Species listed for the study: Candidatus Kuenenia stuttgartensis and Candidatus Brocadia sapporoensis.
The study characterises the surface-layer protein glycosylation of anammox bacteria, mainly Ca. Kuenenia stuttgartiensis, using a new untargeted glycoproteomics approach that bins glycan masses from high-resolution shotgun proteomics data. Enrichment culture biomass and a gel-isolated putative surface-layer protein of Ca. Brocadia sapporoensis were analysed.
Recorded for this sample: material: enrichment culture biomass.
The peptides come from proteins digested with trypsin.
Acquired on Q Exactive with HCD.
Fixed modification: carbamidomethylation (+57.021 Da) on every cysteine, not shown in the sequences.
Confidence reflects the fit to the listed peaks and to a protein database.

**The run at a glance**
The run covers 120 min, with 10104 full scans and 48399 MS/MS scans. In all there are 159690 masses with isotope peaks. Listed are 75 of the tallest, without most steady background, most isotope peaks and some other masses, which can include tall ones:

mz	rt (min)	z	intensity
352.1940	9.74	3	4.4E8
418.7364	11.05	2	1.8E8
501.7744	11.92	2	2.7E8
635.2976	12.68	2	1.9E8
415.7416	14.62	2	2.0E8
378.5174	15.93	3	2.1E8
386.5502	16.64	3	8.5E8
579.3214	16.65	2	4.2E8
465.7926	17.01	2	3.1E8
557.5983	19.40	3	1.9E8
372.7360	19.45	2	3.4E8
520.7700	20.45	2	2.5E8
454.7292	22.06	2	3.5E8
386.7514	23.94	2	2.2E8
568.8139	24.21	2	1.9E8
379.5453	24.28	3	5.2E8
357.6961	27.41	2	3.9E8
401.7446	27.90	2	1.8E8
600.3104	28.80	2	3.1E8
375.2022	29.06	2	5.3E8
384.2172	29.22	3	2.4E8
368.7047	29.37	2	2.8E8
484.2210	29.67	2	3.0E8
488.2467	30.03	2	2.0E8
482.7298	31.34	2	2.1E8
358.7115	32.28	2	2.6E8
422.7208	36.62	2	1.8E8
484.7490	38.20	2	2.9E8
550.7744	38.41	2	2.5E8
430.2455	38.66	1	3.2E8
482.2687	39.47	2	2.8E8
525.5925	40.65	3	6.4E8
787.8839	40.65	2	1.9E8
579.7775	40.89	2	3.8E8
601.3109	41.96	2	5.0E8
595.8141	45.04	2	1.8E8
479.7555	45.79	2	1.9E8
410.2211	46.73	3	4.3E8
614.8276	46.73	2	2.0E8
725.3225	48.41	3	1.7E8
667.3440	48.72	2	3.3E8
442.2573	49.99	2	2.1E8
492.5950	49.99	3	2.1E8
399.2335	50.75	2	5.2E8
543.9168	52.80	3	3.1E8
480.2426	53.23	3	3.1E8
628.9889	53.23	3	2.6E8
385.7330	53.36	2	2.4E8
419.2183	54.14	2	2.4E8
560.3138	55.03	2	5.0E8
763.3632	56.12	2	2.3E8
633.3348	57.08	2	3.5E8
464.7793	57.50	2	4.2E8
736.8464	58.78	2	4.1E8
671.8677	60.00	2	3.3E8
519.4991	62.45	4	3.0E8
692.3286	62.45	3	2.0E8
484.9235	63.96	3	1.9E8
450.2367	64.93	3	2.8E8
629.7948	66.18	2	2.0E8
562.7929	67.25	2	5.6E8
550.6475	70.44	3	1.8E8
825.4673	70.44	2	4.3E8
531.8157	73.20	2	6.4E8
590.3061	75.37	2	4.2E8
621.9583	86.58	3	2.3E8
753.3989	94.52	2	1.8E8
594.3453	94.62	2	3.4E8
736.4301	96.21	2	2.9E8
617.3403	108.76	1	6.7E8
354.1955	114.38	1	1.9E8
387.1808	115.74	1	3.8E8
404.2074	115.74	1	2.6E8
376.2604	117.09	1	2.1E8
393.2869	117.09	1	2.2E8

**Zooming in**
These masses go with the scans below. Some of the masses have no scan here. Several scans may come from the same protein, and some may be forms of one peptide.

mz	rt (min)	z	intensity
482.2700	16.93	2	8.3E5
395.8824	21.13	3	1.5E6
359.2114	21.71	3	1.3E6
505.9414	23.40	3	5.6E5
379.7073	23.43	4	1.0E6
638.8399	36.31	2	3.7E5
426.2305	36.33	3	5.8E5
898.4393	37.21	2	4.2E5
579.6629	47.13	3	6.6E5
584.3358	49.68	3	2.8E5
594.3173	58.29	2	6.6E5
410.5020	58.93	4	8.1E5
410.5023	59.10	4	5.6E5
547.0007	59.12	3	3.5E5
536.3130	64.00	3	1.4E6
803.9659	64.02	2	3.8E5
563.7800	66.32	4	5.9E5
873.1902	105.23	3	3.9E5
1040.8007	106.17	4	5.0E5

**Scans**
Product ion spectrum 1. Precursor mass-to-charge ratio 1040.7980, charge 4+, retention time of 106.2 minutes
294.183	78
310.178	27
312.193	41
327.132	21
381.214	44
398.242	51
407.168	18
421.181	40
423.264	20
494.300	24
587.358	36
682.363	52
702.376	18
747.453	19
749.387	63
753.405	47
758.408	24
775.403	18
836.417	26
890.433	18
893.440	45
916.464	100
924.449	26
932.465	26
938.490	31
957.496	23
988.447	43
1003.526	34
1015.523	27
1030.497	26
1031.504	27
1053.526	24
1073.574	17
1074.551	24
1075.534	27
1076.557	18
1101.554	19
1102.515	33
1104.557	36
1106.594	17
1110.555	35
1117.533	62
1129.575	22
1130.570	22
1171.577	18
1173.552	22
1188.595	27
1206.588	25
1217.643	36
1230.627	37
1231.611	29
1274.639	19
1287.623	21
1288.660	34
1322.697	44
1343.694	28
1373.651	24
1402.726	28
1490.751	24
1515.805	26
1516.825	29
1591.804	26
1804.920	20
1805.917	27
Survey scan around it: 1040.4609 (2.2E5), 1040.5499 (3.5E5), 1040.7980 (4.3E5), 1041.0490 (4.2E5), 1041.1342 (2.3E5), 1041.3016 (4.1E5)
Suggested sequence: TILDAGEKEFLANLPLTLNTEAGGVTFLLSHGSPGGDIYK selected as M+1
Assignment confidence: 0.85
Protein: Phosphoesterase (KsCSTR_35610, Q1Q6P8, Kuenenia stuttgartiensis)
Interpreted peaks: 294.183 (internal PLT-H2O), 749.387 (y7), 1117.533 (y11), 893.440 (y9), 1322.697 (y26++), 312.193 (internal PLT), 1230.627 (y12), 1104.557 (b10), 1217.643 (b11), 1110.555 (y22++), 1288.660 (b12), 938.490 (y19++), 1343.694 (y13), 1402.726 (b13), 1805.917 (y18 isotope), 1031.504 (y10 isotope), 310.178 (y2), 1591.804 (y15), 1030.497 (y10), 836.417 (y8), 1515.805 (b14), 1490.751 (y14), 758.408 (b14++), 1053.526 (y21++), 957.496 (b9), 327.132 (internal PGGD), 1804.920 (y18), 423.264 (y3), 1101.554 (y22-H2O++)

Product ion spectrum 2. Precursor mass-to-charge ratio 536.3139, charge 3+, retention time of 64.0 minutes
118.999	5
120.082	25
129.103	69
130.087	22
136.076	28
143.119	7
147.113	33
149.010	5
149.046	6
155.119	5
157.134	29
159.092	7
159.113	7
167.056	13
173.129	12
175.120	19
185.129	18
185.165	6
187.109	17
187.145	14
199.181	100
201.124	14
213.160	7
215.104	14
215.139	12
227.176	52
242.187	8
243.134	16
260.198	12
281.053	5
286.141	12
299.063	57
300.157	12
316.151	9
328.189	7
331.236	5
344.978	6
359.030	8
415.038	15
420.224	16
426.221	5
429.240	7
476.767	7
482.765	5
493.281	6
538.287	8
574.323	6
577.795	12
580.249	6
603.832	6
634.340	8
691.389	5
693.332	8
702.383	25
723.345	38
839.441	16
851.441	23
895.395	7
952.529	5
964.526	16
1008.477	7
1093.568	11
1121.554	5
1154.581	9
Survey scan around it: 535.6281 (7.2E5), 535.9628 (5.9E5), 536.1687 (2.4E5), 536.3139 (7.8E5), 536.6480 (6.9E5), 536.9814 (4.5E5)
Suggested sequence: ILIISDIHGNEAALK
Assignment confidence: 0.99
Protein: Phosphoesterase (KsCSTR_35610, Q1Q6P8, Kuenenia stuttgartiensis)
Interpreted peaks: 199.181 (a2), 129.103 (y1-H2O), 227.176 (b2), 147.113 (y1), 702.383 (y7), 130.087 (y1-NH3), 839.441 (y8), 420.224 (y8++), 260.198 (y2), 577.795 (y11++), 1154.581 (y11), 316.151 (internal ISD), 242.187 (y2-H2O), 634.340 (y12++), 429.240 (internal IISD), 476.767 (y9++), 331.236 (y3), 952.529 (y9)

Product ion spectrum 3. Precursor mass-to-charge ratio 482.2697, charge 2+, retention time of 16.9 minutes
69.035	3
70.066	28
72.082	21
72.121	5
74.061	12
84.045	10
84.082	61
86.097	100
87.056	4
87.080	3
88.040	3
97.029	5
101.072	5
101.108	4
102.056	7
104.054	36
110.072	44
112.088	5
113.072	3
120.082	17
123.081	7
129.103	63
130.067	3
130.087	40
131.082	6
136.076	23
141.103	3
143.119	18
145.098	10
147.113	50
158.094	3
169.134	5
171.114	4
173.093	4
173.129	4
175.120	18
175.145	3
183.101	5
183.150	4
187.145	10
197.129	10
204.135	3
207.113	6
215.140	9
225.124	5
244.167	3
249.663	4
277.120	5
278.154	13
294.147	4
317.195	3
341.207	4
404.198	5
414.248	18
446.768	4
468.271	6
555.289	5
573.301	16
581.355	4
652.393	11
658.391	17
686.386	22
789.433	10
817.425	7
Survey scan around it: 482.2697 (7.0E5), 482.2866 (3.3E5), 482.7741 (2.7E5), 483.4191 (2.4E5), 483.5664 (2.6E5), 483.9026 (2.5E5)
Suggested sequence: RIESSLMK
Assignment confidence: 0.40
Protein: Putative two-component response regulator CheY (cheY, Q1Q318, Kuenenia stuttgartiensis), if the peptide is right
Interpreted peaks: 86.097 (Imm-L/I), 129.103 (y1-H2O), 84.082 (Imm-K-NH3), 147.113 (y1), 130.087 (y1-NH3), 104.054 (Imm-M), 686.386 (b6), 658.391 (a6), 573.301 (b5), 278.154 (y2), 789.433 (a7), 84.045 (Imm-E-H2O), 102.056 (Imm-E), 817.425 (b7), 112.088 (Imm-R-NH3), 555.289 (b5-H2O), 101.108 (Imm-K)

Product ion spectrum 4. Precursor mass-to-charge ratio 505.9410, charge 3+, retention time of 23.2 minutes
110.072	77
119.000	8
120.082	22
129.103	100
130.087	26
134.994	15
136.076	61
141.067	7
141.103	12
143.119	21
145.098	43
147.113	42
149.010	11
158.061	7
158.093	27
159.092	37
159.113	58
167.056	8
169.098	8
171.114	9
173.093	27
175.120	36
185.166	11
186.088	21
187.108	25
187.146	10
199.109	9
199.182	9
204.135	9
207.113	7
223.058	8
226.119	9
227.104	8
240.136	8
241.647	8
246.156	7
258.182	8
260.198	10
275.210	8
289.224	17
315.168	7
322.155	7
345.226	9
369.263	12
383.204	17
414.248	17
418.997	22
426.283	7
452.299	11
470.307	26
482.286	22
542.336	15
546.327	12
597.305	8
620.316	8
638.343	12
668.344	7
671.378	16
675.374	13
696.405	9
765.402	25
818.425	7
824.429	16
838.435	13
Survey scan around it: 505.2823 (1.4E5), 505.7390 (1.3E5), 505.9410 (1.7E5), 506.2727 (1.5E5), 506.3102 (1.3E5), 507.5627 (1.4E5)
Suggested sequence: GLQHTTIPADHVAR
Assignment confidence: 0.99
Protein: Phosphoesterase (KsCSTR_35610, Q1Q6P8, Kuenenia stuttgartiensis)
Interpreted peaks: 110.072 (Imm-H), 175.120 (y1), 158.093 (y1-NH3), 765.402 (y7), 482.286 (y4), 143.119 (a2), 383.204 (y7++), 345.226 (y3), 171.114 (b2), 620.316 (b6-H2O), 241.647 (y4++), 597.305 (y5), 246.156 (y2), 668.344 (y6)

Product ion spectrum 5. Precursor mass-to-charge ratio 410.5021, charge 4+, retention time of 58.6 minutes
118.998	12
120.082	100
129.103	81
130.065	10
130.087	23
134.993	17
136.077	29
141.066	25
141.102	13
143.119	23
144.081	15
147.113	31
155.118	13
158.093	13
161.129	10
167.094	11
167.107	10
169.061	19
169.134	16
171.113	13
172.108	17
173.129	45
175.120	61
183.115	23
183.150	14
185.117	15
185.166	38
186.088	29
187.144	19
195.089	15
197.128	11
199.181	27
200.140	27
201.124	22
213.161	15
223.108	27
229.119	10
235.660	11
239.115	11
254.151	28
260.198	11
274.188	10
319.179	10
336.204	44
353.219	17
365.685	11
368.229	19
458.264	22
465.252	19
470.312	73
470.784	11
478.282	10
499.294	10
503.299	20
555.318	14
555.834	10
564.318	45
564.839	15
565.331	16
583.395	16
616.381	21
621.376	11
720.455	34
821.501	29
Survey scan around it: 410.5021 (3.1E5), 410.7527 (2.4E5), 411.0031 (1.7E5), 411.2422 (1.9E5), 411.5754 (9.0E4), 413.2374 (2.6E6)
Suggested sequence: ANIVLLGHTHLPVVR
Assignment confidence: 0.99
Protein: Phosphoesterase (KsCSTR_35610, Q1Q6P8, Kuenenia stuttgartiensis)
Interpreted peaks: 470.312 (y4), 175.120 (y1), 720.455 (y6), 186.088 (b2), 821.501 (y7), 169.061 (b2-NH3), 583.395 (y5), 564.839 (y10++), 158.093 (a2), 621.376 (y11++), 470.784 (y8-H2O++), 235.660 (y4++), 555.834 (y10-H2O++), 499.294 (y9-H2O++), 274.188 (y2)

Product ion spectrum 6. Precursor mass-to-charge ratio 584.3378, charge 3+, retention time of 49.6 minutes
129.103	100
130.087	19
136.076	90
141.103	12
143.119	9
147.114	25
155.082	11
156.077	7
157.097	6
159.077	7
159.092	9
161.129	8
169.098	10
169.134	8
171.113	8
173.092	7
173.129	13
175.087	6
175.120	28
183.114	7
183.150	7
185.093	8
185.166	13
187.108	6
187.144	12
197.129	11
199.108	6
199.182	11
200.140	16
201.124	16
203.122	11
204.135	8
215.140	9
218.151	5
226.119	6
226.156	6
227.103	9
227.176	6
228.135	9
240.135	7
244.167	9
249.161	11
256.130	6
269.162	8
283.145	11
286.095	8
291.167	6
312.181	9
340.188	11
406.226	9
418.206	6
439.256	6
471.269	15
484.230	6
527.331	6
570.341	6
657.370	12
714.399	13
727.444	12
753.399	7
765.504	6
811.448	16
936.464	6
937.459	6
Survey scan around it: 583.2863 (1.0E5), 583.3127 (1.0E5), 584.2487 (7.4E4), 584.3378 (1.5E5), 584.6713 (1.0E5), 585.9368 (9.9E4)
Suggested sequence: not identified

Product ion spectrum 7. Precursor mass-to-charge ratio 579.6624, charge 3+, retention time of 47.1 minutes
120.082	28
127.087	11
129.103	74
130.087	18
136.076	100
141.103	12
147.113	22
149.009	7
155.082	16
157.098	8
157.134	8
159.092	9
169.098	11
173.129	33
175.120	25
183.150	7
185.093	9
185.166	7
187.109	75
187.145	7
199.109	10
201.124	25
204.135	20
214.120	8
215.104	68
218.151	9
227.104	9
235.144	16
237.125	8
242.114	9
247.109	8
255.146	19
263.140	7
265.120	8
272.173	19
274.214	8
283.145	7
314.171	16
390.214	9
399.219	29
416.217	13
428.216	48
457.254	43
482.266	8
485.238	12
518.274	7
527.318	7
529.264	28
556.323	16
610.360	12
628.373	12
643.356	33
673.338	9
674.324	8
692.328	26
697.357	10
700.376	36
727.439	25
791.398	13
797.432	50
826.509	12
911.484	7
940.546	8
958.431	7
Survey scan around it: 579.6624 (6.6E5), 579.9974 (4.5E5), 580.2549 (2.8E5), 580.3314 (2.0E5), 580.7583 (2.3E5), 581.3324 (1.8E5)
Suggested sequence: KVGEITVVNPGSVGQPR
Assignment confidence: 0.99
Protein: Phosphoesterase (KsCSTR_35610, Q1Q6P8, Kuenenia stuttgartiensis)
Interpreted peaks: 797.432 (y8), 457.254 (y4), 700.376 (y7), 643.356 (y6), 399.219 (y8++), 727.439 (b7), 175.120 (y1), 272.173 (y2), 255.146 (y2-NH3), 556.323 (y5), 610.360 (b6-H2O), 628.373 (b6), 826.509 (b8), 199.109 (b4-NH3++), 390.214 (y8-H2O++), 242.114 (internal PGS), 940.546 (b9), 527.318 (b5)

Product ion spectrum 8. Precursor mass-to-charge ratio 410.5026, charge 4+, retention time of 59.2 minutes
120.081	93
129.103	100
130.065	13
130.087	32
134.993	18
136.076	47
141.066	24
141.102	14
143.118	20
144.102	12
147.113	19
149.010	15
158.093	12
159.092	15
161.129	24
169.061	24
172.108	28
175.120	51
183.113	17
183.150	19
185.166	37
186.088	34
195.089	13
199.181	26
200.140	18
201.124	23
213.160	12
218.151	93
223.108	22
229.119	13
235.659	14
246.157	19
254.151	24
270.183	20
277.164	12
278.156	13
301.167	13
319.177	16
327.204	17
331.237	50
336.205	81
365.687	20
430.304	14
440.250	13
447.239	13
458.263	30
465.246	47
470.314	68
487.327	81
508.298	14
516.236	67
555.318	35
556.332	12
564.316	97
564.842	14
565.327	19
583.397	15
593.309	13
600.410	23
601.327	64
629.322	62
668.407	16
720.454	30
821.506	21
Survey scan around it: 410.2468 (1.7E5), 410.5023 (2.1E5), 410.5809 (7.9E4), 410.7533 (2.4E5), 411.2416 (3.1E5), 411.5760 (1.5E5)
The same precursor as scan 5. Recurring here: that scan's b2, y1, y4, y4++, y5, y6, y7 and y10++.
Suggested sequence: ANIVLLGHTHLPVVR
Assignment confidence: 0.99
Protein: Phosphoesterase (KsCSTR_35610, Q1Q6P8, Kuenenia stuttgartiensis)
Interpreted peaks: 470.314 (y4), 175.120 (y1), 186.088 (b2), 720.454 (y6), 169.061 (b2-NH3), 821.506 (y7), 583.397 (y5), 564.842 (y10++), 235.659 (y4++), 508.298 (y9++), 158.093 (a2), 556.332 (y10-NH3++)

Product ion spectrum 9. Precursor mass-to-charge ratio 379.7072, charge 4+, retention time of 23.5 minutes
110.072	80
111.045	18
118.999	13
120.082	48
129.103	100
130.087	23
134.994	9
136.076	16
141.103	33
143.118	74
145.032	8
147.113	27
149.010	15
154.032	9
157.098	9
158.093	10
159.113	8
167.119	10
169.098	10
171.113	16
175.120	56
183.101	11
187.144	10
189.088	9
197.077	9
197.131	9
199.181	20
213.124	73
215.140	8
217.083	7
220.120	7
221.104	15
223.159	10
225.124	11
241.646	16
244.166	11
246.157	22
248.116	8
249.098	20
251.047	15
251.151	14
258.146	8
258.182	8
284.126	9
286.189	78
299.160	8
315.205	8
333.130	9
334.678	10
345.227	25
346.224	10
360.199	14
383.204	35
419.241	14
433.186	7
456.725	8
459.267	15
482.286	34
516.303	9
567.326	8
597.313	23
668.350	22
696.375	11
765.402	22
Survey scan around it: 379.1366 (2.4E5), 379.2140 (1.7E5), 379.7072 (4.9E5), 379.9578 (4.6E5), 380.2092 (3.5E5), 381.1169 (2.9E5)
The same neutral mass as scan 4, in a different charge state and at about the same time. Shared peaks include that scan's y2, y3, y4, y4++, y5, y6, y7 and y7++.
Suggested sequence: GLQHTTIPADHVAR
Assignment confidence: 0.99
Protein: Phosphoesterase (KsCSTR_35610, Q1Q6P8, Kuenenia stuttgartiensis)
Interpreted peaks: 110.072 (Imm-H), 143.118 (a2), 175.120 (y1), 383.204 (y7++), 482.286 (y4), 345.227 (y3), 597.313 (y5), 668.350 (y6), 765.402 (y7), 246.157 (y2), 241.646 (y4++), 171.113 (b2), 158.093 (y1-NH3), 334.678 (y6++), 284.126 (internal PAD), 299.160 (y5++)

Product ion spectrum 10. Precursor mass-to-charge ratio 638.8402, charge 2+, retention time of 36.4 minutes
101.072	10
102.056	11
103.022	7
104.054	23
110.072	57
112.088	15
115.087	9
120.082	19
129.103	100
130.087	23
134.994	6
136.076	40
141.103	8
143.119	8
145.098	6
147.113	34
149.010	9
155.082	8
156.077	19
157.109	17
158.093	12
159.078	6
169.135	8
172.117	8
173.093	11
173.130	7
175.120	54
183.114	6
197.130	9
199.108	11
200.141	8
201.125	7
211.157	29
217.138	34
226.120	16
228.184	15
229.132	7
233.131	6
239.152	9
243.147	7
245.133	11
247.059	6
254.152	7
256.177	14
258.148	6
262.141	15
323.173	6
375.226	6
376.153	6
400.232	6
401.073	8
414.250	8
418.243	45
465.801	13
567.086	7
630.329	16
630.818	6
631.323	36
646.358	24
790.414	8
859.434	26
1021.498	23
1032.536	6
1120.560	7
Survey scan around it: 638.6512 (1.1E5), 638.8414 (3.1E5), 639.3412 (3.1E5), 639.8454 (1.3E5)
Suggested sequence: RVPYDIDATAR
Assignment confidence: 0.99
Protein: Phosphoesterase (KsCSTR_35610, Q1Q6P8, Kuenenia stuttgartiensis)
Interpreted peaks: 175.120 (y1), 418.243 (y4), 136.076 (Imm-Y), 631.323 (b5), 859.434 (b7), 646.358 (y6), 1021.498 (y9), 157.109 (y1-H2O), 630.329 (precursor-NH3++), 112.088 (Imm-R-NH3), 228.184 (a2), 256.177 (b2), 158.093 (y1-NH3), 239.152 (b2-NH3), 1120.560 (y10), 229.132 (y2-NH3), 376.153 (internal PYD), 400.232 (y4-H2O)

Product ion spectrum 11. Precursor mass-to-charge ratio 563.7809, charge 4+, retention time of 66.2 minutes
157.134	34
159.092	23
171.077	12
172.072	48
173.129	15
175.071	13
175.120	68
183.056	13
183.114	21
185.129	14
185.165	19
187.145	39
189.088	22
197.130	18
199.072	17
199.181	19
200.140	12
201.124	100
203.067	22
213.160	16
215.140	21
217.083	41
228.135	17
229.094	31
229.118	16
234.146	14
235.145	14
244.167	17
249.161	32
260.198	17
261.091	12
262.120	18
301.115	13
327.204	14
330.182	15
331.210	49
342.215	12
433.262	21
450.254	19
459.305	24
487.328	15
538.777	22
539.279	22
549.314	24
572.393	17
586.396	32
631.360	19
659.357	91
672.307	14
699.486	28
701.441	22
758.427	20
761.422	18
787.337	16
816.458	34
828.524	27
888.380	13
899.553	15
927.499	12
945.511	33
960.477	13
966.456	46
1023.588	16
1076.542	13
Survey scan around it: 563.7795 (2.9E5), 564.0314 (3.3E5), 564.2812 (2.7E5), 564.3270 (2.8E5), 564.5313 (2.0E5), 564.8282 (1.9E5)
Suggested sequence: YLRPEVSDSEMEDELKGVR
Assignment confidence: 0.99
Protein: Phosphoesterase (KsCSTR_35610, Q1Q6P8, Kuenenia stuttgartiensis)
Interpreted peaks: 659.357 (b5), 175.120 (y1), 331.210 (y3), 816.458 (y7), 945.511 (y8), 249.161 (a2), 459.305 (y4), 701.441 (y6), 539.279 (y9++ isotope), 538.777 (y9++), 433.262 (b3), 758.427 (b6), 631.360 (a5), 572.393 (y5), 330.182 (b5++), 960.477 (b8), 1076.542 (y9), 888.380 (b15-H2O++), 342.215 (y6-H2O++), 927.499 (y8-H2O)
Likely interfering peptide: NGGAEIVNLLK [z=2] - 172.072 (b2), 229.094 (b3), 260.198 (y2), 487.328 (y4), 586.396 (y5), 699.486 (y6), 828.524 (y7)

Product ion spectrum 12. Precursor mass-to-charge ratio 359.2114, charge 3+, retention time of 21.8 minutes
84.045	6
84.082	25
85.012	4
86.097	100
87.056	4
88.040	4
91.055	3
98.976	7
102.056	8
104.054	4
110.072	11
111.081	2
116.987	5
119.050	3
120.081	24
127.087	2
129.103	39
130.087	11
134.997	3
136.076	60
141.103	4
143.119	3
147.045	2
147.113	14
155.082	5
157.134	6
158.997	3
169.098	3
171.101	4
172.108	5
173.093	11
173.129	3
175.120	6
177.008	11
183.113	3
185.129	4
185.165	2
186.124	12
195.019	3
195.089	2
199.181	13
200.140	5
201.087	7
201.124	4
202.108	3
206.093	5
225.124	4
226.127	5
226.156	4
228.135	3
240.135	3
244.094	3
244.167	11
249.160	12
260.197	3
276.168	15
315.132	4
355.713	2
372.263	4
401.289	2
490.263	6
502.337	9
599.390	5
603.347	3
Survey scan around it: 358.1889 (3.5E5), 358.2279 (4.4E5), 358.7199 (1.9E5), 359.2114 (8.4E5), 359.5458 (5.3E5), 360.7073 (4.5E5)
Suggested sequence: YIAENIKPK
Assignment confidence: 0.50
Protein: Putative two-component response regulator CheY (cheY, Q1Q318, Kuenenia stuttgartiensis), if the peptide is right
Interpreted peaks: 86.097 (Imm-L/I), 136.076 (Imm-Y), 129.103 (y1-H2O), 84.082 (Imm-K-NH3), 147.113 (y1), 249.160 (a2), 130.087 (y1-NH3), 244.167 (y2), 102.056 (Imm-E), 84.045 (Imm-E-H2O), 599.390 (y5), 226.156 (y2-H2O), 372.263 (y3), 87.056 (Imm-N), 315.132 (internal AEN), 355.713 (y6-H2O++)

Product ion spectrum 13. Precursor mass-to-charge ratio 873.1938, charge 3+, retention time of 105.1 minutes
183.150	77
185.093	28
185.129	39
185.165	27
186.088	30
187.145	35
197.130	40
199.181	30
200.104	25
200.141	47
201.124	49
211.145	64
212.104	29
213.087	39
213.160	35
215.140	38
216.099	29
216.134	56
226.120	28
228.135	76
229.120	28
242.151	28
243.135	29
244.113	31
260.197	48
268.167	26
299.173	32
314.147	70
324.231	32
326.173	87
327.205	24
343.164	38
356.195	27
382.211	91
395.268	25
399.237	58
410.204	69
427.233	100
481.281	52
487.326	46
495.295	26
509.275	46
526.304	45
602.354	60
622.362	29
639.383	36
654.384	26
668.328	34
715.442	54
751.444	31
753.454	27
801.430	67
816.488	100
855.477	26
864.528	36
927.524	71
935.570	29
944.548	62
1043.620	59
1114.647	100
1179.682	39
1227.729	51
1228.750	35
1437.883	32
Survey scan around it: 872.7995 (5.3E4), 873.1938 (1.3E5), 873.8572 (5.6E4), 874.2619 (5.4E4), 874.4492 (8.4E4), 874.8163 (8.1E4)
Suggested sequence: AGANIVLSKPLDPIIAVQTIDNLLK selected as M+1
Assignment confidence: 0.90
Protein: Putative two-component response regulator CheY (cheY, Q1Q318, Kuenenia stuttgartiensis)
Interpreted peaks: 1114.647 (y10), 427.233 (b5), 816.488 (y7), 326.173 (internal PLD), 183.150 (internal PL-CO), 228.135 (internal NI), 927.524 (y8-NH3), 314.147 (b4), 410.204 (b5-NH3), 211.145 (internal PL), 944.548 (y8), 602.354 (y5), 1043.620 (y9), 399.237 (a5), 216.134 (internal SK), 715.442 (y6), 1227.729 (y11), 201.124 (internal LS), 260.197 (y2), 200.141 (internal NI-CO), 509.275 (b6-NH3), 487.326 (y4), 526.304 (b6), 197.130 (internal TI-H2O), 185.129 (internal IA), 213.087 (internal DP), 1179.682 (b12), 215.140 (internal TI), 343.164 (internal IDN), 639.383 (b7), 213.160 (internal IV), 187.145 (y3++), 299.173 (internal ANI), 324.231 (internal PII), 1437.883 (y13), 186.088 (internal AN), 622.362 (b7-NH3), 229.120 (internal LD), 185.093 (internal DP-CO), 185.165 (internal IV-CO), 356.195 (internal GANI), 200.104 (b3), 395.268 (internal PIIA), 327.205 (internal NIV)

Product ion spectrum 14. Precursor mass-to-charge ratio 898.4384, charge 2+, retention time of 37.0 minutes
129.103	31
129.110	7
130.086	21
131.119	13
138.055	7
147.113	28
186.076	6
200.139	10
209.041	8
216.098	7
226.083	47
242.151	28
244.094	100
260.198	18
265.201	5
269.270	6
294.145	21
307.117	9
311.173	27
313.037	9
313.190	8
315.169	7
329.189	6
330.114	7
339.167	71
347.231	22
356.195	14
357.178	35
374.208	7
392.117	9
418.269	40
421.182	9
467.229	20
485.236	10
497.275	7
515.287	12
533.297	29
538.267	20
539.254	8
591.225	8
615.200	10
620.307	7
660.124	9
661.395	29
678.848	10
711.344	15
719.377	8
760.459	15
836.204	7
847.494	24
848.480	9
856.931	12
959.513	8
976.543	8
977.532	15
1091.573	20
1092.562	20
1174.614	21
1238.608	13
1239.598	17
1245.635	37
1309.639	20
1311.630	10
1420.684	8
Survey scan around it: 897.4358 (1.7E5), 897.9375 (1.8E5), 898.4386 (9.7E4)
Suggested sequence: unassigned
Some peaks fit a peptide that may have been co-isolated: ENLQAM[Oxidation]DESVKDASLK [z=2] - 147.113 (y1), 244.094 (b2), 260.198 (y2), 347.231 (y3), 357.178 (b3), 418.269 (y4), 485.236 (b4), 533.297 (y5), 760.459 (y7), 847.494 (y8), 1309.639 (y12)

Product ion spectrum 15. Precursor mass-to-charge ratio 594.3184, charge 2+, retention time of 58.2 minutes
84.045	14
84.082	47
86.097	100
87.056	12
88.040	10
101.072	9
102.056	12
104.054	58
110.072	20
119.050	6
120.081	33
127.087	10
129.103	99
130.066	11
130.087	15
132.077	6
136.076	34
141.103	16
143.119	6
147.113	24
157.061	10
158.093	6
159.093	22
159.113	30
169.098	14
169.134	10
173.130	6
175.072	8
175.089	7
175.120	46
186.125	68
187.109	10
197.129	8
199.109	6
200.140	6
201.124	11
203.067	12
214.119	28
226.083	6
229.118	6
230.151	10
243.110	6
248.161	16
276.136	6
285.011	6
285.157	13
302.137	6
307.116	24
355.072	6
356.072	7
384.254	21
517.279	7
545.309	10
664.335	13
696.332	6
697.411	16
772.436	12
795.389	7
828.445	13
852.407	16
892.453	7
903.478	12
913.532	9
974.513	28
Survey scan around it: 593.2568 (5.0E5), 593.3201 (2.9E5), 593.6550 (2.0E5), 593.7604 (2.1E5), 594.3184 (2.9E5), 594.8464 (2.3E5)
Suggested sequence: NVAMNILQER
Assignment confidence: 0.99
Protein: Putative two-component response regulator CheY (cheY, Q1Q318, Kuenenia stuttgartiensis)
Interpreted peaks: 86.097 (Imm-L/I), 186.125 (a2), 104.054 (Imm-M), 175.120 (y1), 974.513 (y8), 214.119 (b2), 84.045 (Imm-E-H2O), 285.157 (b3), 772.436 (y6), 87.056 (a1), 102.056 (Imm-E), 903.478 (y7), 545.309 (y4), 101.072 (Imm-Q), 158.093 (y1-NH3)

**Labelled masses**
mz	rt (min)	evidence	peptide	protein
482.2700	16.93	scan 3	RIESSLMK (only a guess)	cheY, if the peptide is right
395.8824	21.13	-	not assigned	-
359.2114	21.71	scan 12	YIAENIKPK (only a guess)	cheY, if the peptide is right
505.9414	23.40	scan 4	GLQHTTIPADHVAR	Phosphoesterase (Q1Q6P8)
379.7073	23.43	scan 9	GLQHTTIPADHVAR	Phosphoesterase (Q1Q6P8)
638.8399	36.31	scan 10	RVPYDIDATAR	Phosphoesterase (Q1Q6P8)
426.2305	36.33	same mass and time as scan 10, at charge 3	RVPYDIDATAR	Phosphoesterase (Q1Q6P8)
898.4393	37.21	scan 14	not assigned	-
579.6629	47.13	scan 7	KVGEITVVNPGSVGQPR	Phosphoesterase (Q1Q6P8)
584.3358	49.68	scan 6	not assigned	-
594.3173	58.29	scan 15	NVAMNILQER	cheY
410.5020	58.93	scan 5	ANIVLLGHTHLPVVR	Phosphoesterase (Q1Q6P8)
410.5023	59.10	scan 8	ANIVLLGHTHLPVVR	Phosphoesterase (Q1Q6P8)
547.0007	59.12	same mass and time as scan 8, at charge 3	ANIVLLGHTHLPVVR	Phosphoesterase (Q1Q6P8)
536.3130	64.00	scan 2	ILIISDIHGNEAALK	Phosphoesterase (Q1Q6P8)
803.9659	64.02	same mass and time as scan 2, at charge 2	ILIISDIHGNEAALK	Phosphoesterase (Q1Q6P8)
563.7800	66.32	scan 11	YLRPEVSDSEMEDELKGVR	Phosphoesterase (Q1Q6P8)
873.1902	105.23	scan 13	AGANIVLSKPLDPIIAVQTIDNLLK selected as M+1	cheY
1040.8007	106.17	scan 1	TILDAGEKEFLANLPLTLNTEAGGVTFLLSHGSPGGDIYK selected as M+1	Phosphoesterase (Q1Q6P8)

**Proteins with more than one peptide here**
- Scans 1, 2, 4, 5, 7, 8, 9, 10 and 11: 7 peptides of Phosphoesterase (KsCSTR_35610, Q1Q6P8, Kuenenia stuttgartiensis). These scans cover residues 3-17, 88-178 and 198-222 of its 232 residues.
- Scans 13 and 15: 2 peptides of Putative two-component response regulator CheY (cheY, Q1Q318, Kuenenia stuttgartiensis). These scans cover residues 37-46 and 96-120 of its 140 residues. Scans 3 and 12 may belong here too.